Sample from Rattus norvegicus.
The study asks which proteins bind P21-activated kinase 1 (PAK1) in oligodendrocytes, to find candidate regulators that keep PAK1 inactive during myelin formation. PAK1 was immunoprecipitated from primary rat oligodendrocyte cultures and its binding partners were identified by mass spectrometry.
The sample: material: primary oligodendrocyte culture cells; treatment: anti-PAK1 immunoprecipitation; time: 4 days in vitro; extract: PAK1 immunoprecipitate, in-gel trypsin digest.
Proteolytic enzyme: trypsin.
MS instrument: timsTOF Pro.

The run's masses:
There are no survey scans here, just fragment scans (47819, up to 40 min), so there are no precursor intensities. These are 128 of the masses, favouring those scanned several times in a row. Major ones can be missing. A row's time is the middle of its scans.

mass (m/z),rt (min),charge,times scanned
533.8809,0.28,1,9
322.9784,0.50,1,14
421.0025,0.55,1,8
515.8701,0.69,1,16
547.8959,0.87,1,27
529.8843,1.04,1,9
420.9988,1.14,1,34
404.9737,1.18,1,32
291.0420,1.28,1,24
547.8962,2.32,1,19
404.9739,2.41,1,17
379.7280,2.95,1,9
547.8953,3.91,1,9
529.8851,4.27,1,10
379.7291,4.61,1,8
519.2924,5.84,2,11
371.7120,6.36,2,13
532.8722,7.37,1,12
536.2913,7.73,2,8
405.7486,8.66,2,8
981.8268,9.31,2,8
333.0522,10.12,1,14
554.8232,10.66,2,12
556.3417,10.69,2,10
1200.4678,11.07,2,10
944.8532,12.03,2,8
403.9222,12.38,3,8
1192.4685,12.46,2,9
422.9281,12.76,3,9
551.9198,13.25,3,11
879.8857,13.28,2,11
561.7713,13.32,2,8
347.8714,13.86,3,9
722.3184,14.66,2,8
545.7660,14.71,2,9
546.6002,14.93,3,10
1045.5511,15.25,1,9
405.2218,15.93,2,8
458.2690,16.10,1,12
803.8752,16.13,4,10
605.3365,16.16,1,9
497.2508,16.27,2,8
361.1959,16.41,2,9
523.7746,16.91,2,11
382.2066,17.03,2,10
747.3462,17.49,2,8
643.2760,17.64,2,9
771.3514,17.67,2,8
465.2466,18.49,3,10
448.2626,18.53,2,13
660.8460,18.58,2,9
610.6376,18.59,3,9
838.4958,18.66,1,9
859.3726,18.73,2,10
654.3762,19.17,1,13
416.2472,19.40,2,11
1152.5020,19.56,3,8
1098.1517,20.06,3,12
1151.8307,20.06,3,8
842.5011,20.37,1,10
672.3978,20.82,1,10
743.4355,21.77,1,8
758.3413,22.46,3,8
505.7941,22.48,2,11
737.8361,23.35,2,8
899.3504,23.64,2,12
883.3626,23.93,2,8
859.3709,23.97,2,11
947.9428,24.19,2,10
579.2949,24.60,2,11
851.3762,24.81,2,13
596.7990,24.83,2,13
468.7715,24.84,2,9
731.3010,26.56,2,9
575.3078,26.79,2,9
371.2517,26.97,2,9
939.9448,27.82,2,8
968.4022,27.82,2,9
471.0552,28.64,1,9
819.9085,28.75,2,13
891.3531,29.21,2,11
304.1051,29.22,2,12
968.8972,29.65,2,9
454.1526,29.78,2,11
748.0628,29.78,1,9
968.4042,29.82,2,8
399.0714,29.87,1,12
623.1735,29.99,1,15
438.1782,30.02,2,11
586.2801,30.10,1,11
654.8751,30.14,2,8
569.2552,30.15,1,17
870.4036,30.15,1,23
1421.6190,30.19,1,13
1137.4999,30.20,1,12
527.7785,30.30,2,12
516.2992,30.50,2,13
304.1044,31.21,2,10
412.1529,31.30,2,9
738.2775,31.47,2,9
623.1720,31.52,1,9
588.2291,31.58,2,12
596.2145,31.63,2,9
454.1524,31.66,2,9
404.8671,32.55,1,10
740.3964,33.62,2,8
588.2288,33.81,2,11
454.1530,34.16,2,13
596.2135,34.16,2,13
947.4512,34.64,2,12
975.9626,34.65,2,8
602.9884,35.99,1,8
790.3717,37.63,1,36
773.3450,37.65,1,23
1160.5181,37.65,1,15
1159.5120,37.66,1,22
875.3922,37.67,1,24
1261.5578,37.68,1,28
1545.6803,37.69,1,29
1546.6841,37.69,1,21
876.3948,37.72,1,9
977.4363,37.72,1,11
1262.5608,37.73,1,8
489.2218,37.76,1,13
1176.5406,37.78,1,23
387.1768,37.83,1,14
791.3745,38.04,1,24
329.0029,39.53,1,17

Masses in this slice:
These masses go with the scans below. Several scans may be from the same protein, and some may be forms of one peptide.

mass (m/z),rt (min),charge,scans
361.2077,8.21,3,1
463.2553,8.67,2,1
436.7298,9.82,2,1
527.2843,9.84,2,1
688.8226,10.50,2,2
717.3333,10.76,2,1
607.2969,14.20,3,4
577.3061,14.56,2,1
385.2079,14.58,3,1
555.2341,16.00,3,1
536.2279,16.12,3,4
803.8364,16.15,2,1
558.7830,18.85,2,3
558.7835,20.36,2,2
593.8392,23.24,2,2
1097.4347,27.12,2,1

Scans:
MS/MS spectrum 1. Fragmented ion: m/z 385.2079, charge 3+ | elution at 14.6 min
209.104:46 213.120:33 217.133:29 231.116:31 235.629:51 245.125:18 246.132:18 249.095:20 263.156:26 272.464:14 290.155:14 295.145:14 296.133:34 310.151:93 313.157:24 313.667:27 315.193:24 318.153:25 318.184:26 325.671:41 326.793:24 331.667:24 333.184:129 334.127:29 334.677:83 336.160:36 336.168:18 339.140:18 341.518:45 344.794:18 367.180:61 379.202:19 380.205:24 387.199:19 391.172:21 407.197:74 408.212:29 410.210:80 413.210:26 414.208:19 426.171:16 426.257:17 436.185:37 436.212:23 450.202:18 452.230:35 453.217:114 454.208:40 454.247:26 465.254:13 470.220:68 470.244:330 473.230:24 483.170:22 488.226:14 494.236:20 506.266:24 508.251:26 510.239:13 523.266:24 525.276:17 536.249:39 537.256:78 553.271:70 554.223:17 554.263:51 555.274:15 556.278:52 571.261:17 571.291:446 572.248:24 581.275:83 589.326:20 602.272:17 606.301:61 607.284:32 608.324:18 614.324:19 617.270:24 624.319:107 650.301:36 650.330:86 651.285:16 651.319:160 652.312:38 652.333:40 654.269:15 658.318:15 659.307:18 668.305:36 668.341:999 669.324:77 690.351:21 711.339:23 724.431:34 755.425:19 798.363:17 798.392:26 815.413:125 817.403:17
Peptide call: LQPFPTHASR (99%)
Fragment assignments: y3 (333.18); y4 (470.24); y4++ (235.63); y5 (571.29); y6 (668.34); y6++ (334.68); y7 (815.41); y7++ (408.21); y2-NH3 (245.13); y4-H2O (452.23); y4-NH3 (453.22); y5-H2O (553.27); y5-NH3 (554.26); y6-H2O (650.33); y6-NH3 (651.32); y6-H2O++ (325.67); y7-NH3 (798.39); prec-H2O+++ (379.20); int(HA) (209.10); int(HAS) (296.13); int(THA) (310.15); int(PTHAS) (494.24)

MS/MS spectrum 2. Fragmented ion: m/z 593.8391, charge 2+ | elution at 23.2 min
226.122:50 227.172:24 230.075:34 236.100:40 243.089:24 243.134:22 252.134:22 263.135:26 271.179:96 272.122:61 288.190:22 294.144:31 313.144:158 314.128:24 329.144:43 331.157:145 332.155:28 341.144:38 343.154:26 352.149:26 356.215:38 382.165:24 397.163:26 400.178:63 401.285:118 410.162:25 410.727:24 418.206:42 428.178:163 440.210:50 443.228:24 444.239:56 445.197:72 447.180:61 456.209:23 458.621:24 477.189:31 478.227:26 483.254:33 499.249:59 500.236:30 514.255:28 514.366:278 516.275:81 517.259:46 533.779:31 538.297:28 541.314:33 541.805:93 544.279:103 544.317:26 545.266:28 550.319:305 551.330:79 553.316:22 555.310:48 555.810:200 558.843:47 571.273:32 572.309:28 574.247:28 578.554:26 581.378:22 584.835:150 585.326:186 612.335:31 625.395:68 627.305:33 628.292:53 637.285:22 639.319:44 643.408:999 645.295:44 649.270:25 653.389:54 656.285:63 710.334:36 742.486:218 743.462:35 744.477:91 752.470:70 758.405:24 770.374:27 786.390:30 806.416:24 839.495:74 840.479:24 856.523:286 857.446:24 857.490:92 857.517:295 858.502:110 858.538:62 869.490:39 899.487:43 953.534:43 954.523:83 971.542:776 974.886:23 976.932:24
Peptide call: SKDNVELILR (99%)
Fragment assignments: y3 (401.29); y4 (514.37); y5 (643.41); y6 (742.49); y7 (856.52); y8 (971.54); y9++ (550.32); b3 (331.16); b4 (445.20); b5 (544.28); b7 (786.39); b8 (899.49); y2-NH3 (271.18); y5-H2O (625.40); y7-NH3 (839.50); y8-H2O (953.53); y8-NH3 (954.52); y9-H2O++ (541.31); y9-NH3++ (541.81); b3-H2O (313.14); b3-NH3 (314.13); b4-NH3 (428.18); b6-NH3 (656.29); a5 (516.28); prec-H2O++ (584.84); prec-NH3++ (585.33); int(LI) (227.17); int(DN) (230.08); int(EL) (243.13); int(DNV) (329.14); int(ELI) (356.22)

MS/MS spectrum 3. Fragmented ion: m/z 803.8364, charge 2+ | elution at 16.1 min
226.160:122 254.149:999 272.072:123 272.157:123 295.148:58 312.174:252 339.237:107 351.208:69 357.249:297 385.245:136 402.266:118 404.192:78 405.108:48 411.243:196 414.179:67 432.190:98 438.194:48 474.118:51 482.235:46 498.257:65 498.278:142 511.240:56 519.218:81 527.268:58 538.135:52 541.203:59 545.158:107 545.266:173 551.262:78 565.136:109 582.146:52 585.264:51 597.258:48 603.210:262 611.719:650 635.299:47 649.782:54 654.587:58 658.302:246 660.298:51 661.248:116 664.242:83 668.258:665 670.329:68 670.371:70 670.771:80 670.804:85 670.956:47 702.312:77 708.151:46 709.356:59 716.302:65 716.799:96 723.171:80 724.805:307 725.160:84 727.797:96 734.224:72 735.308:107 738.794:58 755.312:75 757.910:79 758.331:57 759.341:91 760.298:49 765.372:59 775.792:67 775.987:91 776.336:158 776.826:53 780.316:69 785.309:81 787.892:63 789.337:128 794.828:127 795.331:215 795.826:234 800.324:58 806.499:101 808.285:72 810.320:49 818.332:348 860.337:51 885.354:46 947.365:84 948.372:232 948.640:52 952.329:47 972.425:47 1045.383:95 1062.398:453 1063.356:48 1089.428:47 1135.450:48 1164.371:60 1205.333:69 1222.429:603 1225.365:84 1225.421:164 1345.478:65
Peptide call: GTLIC(cam)DEC(cam)C(cam)SVHR (99%)
Fragment assignments: y2 (312.17); y3 (411.24); y4 (498.28); y5 (658.30); y6 (818.33); y7 (947.37); y8 (1062.40); y9 (1222.43); y9++ (611.72); y10++ (668.26); y11++ (724.81); b3 (272.16); b4 (385.25); b5 (545.27); b6 (660.30); b7 (789.34); y2-NH3 (295.15); y6-H2O (800.32); y8-NH3 (1045.38); y9-NH3++ (603.21); b3-H2O (254.15); b5-H2O (527.27); a4 (357.25); prec-H2O++ (794.83); prec-NH3++ (795.33); int(C(cam)DEC(cam)) (565.14); prec-NH3++ isotope (795.83)

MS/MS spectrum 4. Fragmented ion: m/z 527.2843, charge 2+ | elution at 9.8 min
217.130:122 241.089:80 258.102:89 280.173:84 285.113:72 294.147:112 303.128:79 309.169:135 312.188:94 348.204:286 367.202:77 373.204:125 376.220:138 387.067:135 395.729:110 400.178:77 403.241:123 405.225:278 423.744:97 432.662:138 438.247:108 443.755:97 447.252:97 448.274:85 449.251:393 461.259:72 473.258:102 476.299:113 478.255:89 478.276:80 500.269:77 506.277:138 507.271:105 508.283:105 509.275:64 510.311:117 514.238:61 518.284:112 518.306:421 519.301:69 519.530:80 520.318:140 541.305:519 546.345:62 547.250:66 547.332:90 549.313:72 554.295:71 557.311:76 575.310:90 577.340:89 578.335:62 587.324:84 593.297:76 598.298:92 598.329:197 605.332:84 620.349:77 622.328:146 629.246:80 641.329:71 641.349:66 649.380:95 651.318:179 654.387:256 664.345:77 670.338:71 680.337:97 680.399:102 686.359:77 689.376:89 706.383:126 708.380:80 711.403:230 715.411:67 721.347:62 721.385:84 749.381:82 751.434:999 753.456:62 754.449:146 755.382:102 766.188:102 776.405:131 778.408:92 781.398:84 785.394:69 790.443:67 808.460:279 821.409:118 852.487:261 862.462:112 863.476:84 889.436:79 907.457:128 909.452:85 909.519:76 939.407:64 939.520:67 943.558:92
Peptide call: (cam)-GSTPLHVASK (80%)
Fragment assignments: y5 (541.31); y6 (654.39); y7 (751.43); y7++ (376.22); y8 (852.49); y9 (939.52); b3 (303.13); b4 (400.18); b7 (749.38); b9 (907.46); y9-H2O++ (461.26); b3-H2O (285.11); b9-H2O (889.44); prec-H2O++ (518.28); int(TPL) (312.19); int(PLHVA) (518.31); int(PLHVAS) (605.33)

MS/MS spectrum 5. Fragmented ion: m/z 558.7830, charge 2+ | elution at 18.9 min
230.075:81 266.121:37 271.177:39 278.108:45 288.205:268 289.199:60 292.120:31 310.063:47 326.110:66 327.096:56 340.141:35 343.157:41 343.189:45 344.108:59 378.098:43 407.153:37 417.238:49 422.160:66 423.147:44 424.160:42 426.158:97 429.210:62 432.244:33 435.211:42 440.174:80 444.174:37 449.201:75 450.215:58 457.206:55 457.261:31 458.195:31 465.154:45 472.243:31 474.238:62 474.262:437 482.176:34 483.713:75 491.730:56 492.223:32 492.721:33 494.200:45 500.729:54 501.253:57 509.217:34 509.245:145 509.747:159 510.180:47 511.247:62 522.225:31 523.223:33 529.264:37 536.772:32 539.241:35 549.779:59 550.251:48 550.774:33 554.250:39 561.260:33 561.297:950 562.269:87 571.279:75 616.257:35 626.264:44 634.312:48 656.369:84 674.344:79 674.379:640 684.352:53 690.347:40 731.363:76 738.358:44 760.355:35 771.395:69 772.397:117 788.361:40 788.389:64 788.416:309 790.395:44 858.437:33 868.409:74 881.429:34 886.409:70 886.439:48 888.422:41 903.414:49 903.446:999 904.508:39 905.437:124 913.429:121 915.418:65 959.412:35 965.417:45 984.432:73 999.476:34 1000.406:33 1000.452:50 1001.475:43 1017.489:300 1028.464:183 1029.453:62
Peptide call: VNN(deam)NLSGELR (98%)
Fragment assignments: y2 (288.21); y3 (417.24); y4 (474.26); y5 (561.30); y6 (674.38); y7 (788.42); y8 (903.45); y9 (1017.49); y9++ (509.25); y2-NH3 (271.18); y6-H2O (656.37); y7-NH3 (771.40); y8-NH3 (886.44); y9-H2O (999.48); y9-NH3 (1000.45); y9-NH3++ (500.73); b4-NH3 (426.16); b5-NH3 (539.24); b6-NH3 (626.26); prec-H2O++ (549.78); int(NN(deam)) (230.08); int(N(deam)NL) (343.16); y9++ isotope (509.75)

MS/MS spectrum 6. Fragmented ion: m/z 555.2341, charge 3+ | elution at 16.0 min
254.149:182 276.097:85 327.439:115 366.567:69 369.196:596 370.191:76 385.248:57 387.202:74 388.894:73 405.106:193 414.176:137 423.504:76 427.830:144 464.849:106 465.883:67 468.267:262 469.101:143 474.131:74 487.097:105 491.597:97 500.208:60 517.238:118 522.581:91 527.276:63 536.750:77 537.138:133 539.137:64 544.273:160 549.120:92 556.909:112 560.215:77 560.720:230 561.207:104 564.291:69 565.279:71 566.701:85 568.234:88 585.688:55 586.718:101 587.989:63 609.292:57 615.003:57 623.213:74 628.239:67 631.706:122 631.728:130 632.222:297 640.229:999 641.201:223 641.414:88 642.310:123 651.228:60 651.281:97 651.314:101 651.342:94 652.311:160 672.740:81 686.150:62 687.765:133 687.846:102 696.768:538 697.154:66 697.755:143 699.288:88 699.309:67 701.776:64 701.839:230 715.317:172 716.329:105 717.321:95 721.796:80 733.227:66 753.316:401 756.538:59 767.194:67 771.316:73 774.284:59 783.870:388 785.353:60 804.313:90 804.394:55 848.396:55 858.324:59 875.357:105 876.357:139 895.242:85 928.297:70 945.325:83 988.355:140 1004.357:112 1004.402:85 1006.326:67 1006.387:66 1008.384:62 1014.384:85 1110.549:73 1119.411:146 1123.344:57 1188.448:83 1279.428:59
Compared with scan 3, this peptide measures about 57.02 Da heavier. Recurring here: that scan's b4. Moved by the same mass: that scan's y2 to 369.20, y3 to 468.27, y5 to 715.32, y6 to 875.36, y7 to 1004.40.
Peptide call: GTLIC(cam)DEC(cam)C(cam)SVH(cam)R (75%)
Fragment assignments: y2 (369.20); y3 (468.27); y5 (715.32); y6 (875.36); y7 (1004.40); y8 (1119.41); y8++ (560.22); y9 (1279.43); y9++ (640.23); y10++ (696.77); y10+++ (464.85); y11++ (753.32); b4 (385.25); y6-NH3 (858.32); y9-NH3++ (631.73); y10-H2O++ (687.77); b3-H2O (254.15); b7-H2O (771.32); int(LIC(cam)) (387.20); int(C(cam)DE) (405.11); int(EC(cam)C(cam)S) (537.14)

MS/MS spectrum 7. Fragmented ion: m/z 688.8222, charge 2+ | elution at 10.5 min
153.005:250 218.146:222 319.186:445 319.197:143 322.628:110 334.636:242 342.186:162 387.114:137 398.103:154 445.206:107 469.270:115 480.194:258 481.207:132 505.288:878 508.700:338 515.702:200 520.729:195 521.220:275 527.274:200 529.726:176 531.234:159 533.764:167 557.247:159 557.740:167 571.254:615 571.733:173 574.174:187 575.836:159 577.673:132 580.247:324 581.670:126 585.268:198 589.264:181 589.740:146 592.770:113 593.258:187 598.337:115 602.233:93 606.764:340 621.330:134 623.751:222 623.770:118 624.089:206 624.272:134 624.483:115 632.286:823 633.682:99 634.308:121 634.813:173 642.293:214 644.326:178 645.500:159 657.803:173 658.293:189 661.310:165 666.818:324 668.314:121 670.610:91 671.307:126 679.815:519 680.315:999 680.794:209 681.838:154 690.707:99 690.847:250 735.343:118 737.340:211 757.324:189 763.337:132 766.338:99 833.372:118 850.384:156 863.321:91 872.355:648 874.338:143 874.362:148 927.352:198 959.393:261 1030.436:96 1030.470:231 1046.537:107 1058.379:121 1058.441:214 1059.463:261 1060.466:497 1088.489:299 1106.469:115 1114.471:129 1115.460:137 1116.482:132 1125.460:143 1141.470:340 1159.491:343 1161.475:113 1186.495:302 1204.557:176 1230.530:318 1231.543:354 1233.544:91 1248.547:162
Peptide call: LPC(cam)RDDDSVTAK (99%)
Fragment assignments: y2 (218.15); y3 (319.20); y5 (505.29); y7 (735.34); y8 (850.38); y11++ (632.29); b4 (527.27); b5 (642.29); b6 (757.32); b7 (872.36); b8 (959.39); b8++ (480.19); b9 (1058.44); b9++ (529.73); b10 (1159.49); b10++ (580.25); b11 (1230.53); y11-NH3++ (623.77); b9-H2O++ (520.73); b9-NH3++ (521.22); b10-H2O (1141.47); b10-H2O++ (571.25); b10-NH3++ (571.73); b11-H2O++ (606.76); prec-H2O++ (679.82); prec-NH3++ (680.32); y11-NH3++ isotope (624.27); b11 isotope (1231.54)

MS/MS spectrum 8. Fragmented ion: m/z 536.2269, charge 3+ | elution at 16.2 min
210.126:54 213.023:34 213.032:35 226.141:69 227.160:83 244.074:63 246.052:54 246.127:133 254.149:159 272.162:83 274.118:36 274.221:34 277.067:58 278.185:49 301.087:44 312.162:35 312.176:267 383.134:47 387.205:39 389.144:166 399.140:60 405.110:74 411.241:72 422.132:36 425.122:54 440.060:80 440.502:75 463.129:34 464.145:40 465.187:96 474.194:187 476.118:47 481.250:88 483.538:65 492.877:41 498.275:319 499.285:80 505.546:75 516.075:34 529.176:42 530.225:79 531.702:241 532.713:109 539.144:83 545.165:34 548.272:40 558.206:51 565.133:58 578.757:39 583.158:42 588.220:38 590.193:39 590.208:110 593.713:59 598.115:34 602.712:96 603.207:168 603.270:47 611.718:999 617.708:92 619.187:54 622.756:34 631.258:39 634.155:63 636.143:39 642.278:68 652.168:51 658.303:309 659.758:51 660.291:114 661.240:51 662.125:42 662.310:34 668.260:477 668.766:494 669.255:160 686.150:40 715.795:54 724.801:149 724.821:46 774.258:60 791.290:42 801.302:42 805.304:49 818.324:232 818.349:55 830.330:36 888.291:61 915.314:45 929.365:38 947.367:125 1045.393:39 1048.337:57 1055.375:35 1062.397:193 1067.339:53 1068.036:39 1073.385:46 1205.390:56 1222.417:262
Same neutral mass as scan 3, in a different charge state and at about the same time. Shared peaks include that scan's y5, y6, y7, y8, y9, y9++, y10++ and y11++.
Peptide call: GTLIC(cam)DEC(cam)C(cam)SVHR (99%)
Fragment assignments: y2 (312.18); y3 (411.24); y4 (498.28); y5 (658.30); y6 (818.35); y7 (947.37); y7++ (474.19); y8 (1062.40); y8++ (531.70); y9 (1222.42); y9++ (611.72); y10++ (668.26); y11++ (724.80); y11+++ (483.54); b3 (272.16); b6 (660.29); y4-NH3 (481.25); y6-NH3 (801.30); y7-H2O (929.37); y7-H2O++ (465.19); y8-NH3 (1045.39); y9-NH3 (1205.39); y9-H2O++ (602.71); y9-NH3++ (603.21); y10-NH3++ (659.76); y11-H2O++ (715.80); b3-H2O (254.15); b6-H2O (642.28); prec-H2O+++ (530.23); int(IC(cam)-CO) (246.13); int(IC(cam)) (274.12); int(LIC(cam)) (387.21); int(IC(cam)D) (389.14); int(C(cam)DEC(cam)) (565.13); y10++ isotope (668.77)

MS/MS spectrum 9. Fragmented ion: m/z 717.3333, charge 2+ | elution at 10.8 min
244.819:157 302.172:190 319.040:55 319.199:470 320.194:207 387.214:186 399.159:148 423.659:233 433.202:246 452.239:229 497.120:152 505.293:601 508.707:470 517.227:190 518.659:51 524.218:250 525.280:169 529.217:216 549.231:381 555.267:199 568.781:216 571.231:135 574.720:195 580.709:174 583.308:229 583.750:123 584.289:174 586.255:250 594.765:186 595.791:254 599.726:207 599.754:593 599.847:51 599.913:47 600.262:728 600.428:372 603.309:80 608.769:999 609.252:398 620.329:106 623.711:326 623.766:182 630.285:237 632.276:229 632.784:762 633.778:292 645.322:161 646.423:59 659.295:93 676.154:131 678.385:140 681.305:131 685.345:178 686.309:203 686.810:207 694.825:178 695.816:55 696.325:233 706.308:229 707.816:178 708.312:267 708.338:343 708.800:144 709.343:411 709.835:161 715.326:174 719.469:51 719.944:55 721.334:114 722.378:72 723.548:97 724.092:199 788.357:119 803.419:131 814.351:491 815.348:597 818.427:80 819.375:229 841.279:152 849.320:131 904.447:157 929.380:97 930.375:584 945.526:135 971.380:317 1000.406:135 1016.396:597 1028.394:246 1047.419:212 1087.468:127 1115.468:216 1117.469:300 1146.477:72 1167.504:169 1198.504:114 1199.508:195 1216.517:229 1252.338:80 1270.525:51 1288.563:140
Relative to scan 7, this peptide measures about 57.02 Da heavier. Recurring here: scan 7's y3, y5 and y11++. Shifted by that mass, divided by the ion's charge: that scan's b4 to 584.29, b6 to 814.35, b7 to 929.38, b8 to 1016.40, b8++ to 508.71.
Peptide call: (cam)-LPC(cam)RDDDSVTAK (85%)
Fragment assignments: y3 (319.20); y5 (505.29); y6 (620.33); y10++ (583.75); y11++ (632.28); b4 (584.29); b6 (814.35); b7 (929.38); b8 (1016.40); b8++ (508.71); b9 (1115.47); b10 (1216.52); b10++ (608.77); y3-NH3 (302.17); y6-NH3 (603.31); y11-NH3++ (623.77); b5-H2O (681.31); b6-NH3++ (399.16); b9-H2O++ (549.23); b10-H2O (1198.50); b10-NH3 (1199.51); b10-H2O++ (599.75); b10-NH3++ (600.26); b11-NH3 (1270.53); prec-H2O++ (708.34); int(PC(cam)RD) (529.22)

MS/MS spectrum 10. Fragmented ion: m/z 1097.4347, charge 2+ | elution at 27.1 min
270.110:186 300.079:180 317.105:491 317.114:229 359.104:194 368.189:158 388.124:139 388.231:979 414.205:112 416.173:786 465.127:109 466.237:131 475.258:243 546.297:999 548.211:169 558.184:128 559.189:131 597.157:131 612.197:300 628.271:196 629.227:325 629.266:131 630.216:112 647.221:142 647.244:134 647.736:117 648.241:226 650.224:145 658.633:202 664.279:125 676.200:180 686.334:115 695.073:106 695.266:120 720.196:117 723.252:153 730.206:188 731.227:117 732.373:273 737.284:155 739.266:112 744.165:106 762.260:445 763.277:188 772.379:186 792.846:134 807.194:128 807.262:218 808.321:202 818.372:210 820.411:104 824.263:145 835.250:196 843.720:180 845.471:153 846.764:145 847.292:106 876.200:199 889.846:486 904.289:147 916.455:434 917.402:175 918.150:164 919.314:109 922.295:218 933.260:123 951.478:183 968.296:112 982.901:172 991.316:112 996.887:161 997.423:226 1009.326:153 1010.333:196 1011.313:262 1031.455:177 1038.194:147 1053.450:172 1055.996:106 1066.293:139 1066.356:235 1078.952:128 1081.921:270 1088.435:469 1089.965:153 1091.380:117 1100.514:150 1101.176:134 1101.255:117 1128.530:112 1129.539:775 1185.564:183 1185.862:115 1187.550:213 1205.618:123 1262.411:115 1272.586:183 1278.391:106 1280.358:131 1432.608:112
Peptide call: SNDVC(cam)ADC(cam)SGPDPSWASVNR (99%)
Fragment assignments: y3 (388.23); y4 (475.26); y5 (546.30); y6 (732.37); y8 (916.46); y10 (1128.53); y11 (1185.56); y12 (1272.59); y13 (1432.61); y16++ (889.85); y18++ (996.89); b3 (317.11); b4 (416.17); b6 (647.24); b7 (762.26); b8 (922.30); b9 (1009.33); b10 (1066.36); y12-NH3++ (628.27); b3-NH3 (300.08); b5-H2O (558.18); b5-NH3 (559.19); b6-H2O (629.23); b6-NH3 (630.22); b8-H2O (904.29); b9-H2O (991.32); prec-H2O++ (1088.44)

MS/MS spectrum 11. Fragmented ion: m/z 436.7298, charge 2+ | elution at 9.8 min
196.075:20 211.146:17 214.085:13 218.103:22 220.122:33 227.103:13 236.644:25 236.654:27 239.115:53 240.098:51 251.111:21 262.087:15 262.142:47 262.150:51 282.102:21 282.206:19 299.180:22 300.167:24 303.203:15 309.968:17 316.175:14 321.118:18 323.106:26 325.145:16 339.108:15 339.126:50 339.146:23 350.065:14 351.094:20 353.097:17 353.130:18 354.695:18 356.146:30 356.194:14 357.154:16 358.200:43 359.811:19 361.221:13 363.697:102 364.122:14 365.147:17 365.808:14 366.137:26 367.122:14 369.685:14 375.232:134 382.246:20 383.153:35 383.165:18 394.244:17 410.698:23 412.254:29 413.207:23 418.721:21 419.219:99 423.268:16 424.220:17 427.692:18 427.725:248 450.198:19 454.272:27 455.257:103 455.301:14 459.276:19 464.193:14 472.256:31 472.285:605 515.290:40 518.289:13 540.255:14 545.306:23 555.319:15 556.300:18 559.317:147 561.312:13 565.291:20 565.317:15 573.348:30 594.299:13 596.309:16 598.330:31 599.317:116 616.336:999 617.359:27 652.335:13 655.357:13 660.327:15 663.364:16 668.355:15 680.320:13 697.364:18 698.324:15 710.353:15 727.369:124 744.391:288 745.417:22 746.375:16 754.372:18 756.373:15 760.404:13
Peptide call: QQGSPLSR (99%)
Fragment assignments: y2 (262.15); y3 (375.23); y4 (472.29); y4++ (236.64); y5 (559.32); y6 (616.34); y7 (744.39); y4-H2O (454.27); y4-NH3 (455.26); y6-H2O (598.33); y6-NH3 (599.32); y7-NH3 (727.37); y7-H2O++ (363.70); b2-H2O (239.12); b2-NH3 (240.10); b4-H2O (383.17); prec-H2O++ (427.73)

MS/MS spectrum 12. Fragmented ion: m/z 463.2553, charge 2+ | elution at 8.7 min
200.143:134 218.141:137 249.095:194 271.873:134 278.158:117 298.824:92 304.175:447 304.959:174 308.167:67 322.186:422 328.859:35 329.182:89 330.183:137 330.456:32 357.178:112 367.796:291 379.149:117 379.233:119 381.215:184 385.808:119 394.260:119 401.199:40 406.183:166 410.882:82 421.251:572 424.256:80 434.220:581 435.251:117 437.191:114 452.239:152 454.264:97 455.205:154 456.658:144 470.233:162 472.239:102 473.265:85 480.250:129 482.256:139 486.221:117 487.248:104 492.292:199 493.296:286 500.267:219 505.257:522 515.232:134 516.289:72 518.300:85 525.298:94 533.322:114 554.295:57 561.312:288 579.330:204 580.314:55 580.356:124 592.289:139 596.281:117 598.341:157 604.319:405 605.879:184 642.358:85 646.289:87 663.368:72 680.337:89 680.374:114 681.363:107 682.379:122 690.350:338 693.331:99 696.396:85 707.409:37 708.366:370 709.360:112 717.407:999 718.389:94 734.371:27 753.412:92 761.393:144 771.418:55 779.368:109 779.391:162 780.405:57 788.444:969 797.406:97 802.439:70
Peptide call: HALVASEAK (99%)
Fragment assignments: y4 (434.22); y5 (505.26); y6 (604.32); y7 (717.41); y8 (788.44); b3 (322.19); b4 (421.25); b5 (492.29); b6 (579.33); b7 (708.37); b8 (779.39); y3-H2O (329.18); y5-H2O (487.25); y8-NH3 (771.42); b3-H2O (304.18); b6-H2O (561.31); b7-H2O (690.35); b8-H2O (761.39)

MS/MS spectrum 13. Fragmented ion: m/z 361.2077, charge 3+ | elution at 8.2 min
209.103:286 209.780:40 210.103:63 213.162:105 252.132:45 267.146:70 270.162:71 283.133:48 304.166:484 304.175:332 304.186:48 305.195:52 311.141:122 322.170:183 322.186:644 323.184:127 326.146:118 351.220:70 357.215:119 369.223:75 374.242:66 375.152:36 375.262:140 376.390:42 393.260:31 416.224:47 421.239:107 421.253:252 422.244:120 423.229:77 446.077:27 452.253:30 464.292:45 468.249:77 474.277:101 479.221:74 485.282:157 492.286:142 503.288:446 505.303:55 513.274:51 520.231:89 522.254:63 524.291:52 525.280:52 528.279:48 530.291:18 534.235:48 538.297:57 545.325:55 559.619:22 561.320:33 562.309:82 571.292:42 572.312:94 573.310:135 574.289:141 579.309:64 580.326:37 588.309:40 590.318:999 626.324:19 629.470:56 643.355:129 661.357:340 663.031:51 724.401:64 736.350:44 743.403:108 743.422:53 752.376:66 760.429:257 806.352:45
Compared with scan 12, the neutral mass is about 156.11 Da heavier. Recurring here: that scan's b3, b4 and b5. Moved by the same mass: that scan's y4 to 590.32 (y5 here), y5 to 661.36 (y6 here), y6 to 760.43 (y7 here).
Peptide call: HALVASEAKR (99%)
Fragment assignments: y3 (374.24); y4 (503.29); y5 (590.32); y6 (661.36); y7 (760.43); b2 (209.10); b3 (322.19); b4 (421.25); b5 (492.29); b6 (579.31); y3-NH3 (357.22); y4-H2O (485.28); y5-H2O (572.31); y6-H2O (643.36); y7-NH3 (743.40); b3-H2O (304.18); b5-H2O (474.28); b6-H2O (561.32); a4 (393.26); a5 (464.29)

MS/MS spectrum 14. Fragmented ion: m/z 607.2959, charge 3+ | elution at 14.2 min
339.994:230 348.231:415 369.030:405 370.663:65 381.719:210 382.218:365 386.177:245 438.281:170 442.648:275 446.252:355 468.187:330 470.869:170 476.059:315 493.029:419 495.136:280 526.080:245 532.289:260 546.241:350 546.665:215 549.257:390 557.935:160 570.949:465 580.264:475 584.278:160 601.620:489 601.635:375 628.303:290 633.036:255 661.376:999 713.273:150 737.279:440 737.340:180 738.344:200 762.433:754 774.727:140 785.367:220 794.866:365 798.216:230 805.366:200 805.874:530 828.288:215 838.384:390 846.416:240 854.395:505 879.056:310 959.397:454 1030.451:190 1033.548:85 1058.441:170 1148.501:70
Relative to scan 7, this peptide measures about 443.24 Da heavier. The peaks in common include scan 7's b8 and b9. Moved by the same mass: that scan's y2 to 661.38 (y6 here), y3 to 762.43 (y7 here).
Peptide call: LPC(cam)RDDDSVTAKDLSK (90%)
Fragment assignments: y6 (661.38); y7 (762.43); y7++ (381.72); y10++ (532.29); y14++ (805.37); b8 (959.40); b9 (1058.44); b10++ (580.26); b13++ (737.34); b14-NH3++ (785.37); prec-NH3+++ (601.62)

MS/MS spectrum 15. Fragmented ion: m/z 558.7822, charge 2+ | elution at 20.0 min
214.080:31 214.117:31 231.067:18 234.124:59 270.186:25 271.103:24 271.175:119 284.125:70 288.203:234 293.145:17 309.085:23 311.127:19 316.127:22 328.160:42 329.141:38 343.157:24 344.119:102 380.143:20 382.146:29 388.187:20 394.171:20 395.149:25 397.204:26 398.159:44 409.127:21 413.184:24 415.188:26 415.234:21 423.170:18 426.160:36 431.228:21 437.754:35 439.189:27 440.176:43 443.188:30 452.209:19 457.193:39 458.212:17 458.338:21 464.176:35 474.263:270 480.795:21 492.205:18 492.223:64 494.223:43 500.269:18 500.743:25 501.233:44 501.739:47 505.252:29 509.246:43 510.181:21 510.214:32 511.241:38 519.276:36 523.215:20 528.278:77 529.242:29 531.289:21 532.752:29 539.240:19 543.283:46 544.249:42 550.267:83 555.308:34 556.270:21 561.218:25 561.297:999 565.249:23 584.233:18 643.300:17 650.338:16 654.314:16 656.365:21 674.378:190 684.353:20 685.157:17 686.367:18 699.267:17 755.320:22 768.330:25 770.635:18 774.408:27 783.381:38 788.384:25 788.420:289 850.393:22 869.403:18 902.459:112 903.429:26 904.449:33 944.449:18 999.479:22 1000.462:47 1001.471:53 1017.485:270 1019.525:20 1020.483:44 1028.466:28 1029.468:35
Same precursor as scan 5. A modification may sit on another residue here, which would move the fragments between the two sites. Recurring here: scan 5's y2, y4, y5, y6, y7, y9 and y9++.
Peptide call: VN(deam)NNLSGELR (90%); or VNN(deam)NLSGELR (10%)
Fragment assignments for the first candidate: y2 (288.20); y4 (474.26); y5 (561.30); y6 (674.38); y7 (788.42); y8 (902.46); y9 (1017.49); y9++ (509.25); b3 (329.14); b4 (443.19); b5 (556.27); b6 (643.30); y2-NH3 (271.18); y5-H2O (543.28); y6-H2O (656.37); y9-H2O (999.48); y9-NH3 (1000.46); y9-NH3++ (500.74); b3-H2O (311.13); b4-NH3 (426.16); b5-NH3 (539.24); a4 (415.19); a5 (528.28); prec-NH3++ (550.27); int(N(deam)NN) (344.12); y9-NH3 isotope (1001.47)

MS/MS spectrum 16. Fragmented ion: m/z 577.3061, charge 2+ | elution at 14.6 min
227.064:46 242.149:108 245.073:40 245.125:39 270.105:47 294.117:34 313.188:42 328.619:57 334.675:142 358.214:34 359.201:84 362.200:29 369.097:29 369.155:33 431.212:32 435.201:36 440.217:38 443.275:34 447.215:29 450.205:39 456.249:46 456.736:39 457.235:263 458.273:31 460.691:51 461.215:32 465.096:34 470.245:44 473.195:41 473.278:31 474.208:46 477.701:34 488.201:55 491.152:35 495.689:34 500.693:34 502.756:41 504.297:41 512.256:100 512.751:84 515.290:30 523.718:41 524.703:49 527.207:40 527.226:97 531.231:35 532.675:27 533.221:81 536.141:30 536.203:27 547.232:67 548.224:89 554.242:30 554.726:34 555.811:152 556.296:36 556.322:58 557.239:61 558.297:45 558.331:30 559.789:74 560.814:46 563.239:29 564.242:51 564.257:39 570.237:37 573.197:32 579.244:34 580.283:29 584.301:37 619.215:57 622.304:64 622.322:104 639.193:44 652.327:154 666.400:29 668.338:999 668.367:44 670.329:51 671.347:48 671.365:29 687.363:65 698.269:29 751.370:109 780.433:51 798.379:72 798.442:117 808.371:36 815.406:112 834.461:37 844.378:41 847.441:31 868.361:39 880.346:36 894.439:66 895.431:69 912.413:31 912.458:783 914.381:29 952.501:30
Same neutral mass as scan 1, at another charge and at about the same time. The peaks in common include that scan's y4, y6, y6++ and y7.
Peptide call: LQPFPTHASR (90%)
Fragment assignments: y4 (470.25); y6 (668.34); y6++ (334.68); y7 (815.41); y8 (912.46); y8++ (456.74); b2 (242.15); y2-NH3 (245.13); y7-NH3 (798.38); y8-H2O (894.44); y8-NH3 (895.43); y9-NH3++ (512.26); int(PFPTH) (580.28)

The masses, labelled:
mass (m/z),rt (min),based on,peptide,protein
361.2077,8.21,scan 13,HALVASEAKR,Git2
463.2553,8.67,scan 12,HALVASEAK,Git2
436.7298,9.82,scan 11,QQGSPLSR,Git2
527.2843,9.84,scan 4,(cam)-GSTPLHVASK (uncertain),"Git2, if the peptide is right"
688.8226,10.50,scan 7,LPC(cam)RDDDSVTAK,Git2
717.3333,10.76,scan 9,(cam)-LPC(cam)RDDDSVTAK,Git2
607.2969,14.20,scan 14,LPC(cam)RDDDSVTAKDLSK,Git2
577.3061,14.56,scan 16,LQPFPTHASR,a variant or close relative of Git2
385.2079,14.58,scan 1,LQPFPTHASR,a variant or close relative of Git2
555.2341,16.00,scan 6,GTLIC(cam)DEC(cam)C(cam)SVH(cam)R (uncertain),"Git2, if the peptide is right"
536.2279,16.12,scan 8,GTLIC(cam)DEC(cam)C(cam)SVHR,Git2
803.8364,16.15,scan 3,GTLIC(cam)DEC(cam)C(cam)SVHR,Git2
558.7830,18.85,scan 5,VNN(deam)NLSGELR,Git2
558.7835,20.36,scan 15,VN(deam)NNLSGELR (site uncertain),Git2
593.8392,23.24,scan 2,SKDNVELILR,Git2
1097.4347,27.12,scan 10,SNDVC(cam)ADC(cam)SGPDPSWASVNR,Git2

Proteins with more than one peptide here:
- Scans 1, 2, 3, 5, 7, 8, 9, 10, 11, 12, 13, 14, 15 and 16: 10 peptides of ARF GTPase-activating protein GIT2 (Git2, Q66H91) or of its close relatives. Scans 4 and 6 may belong here too.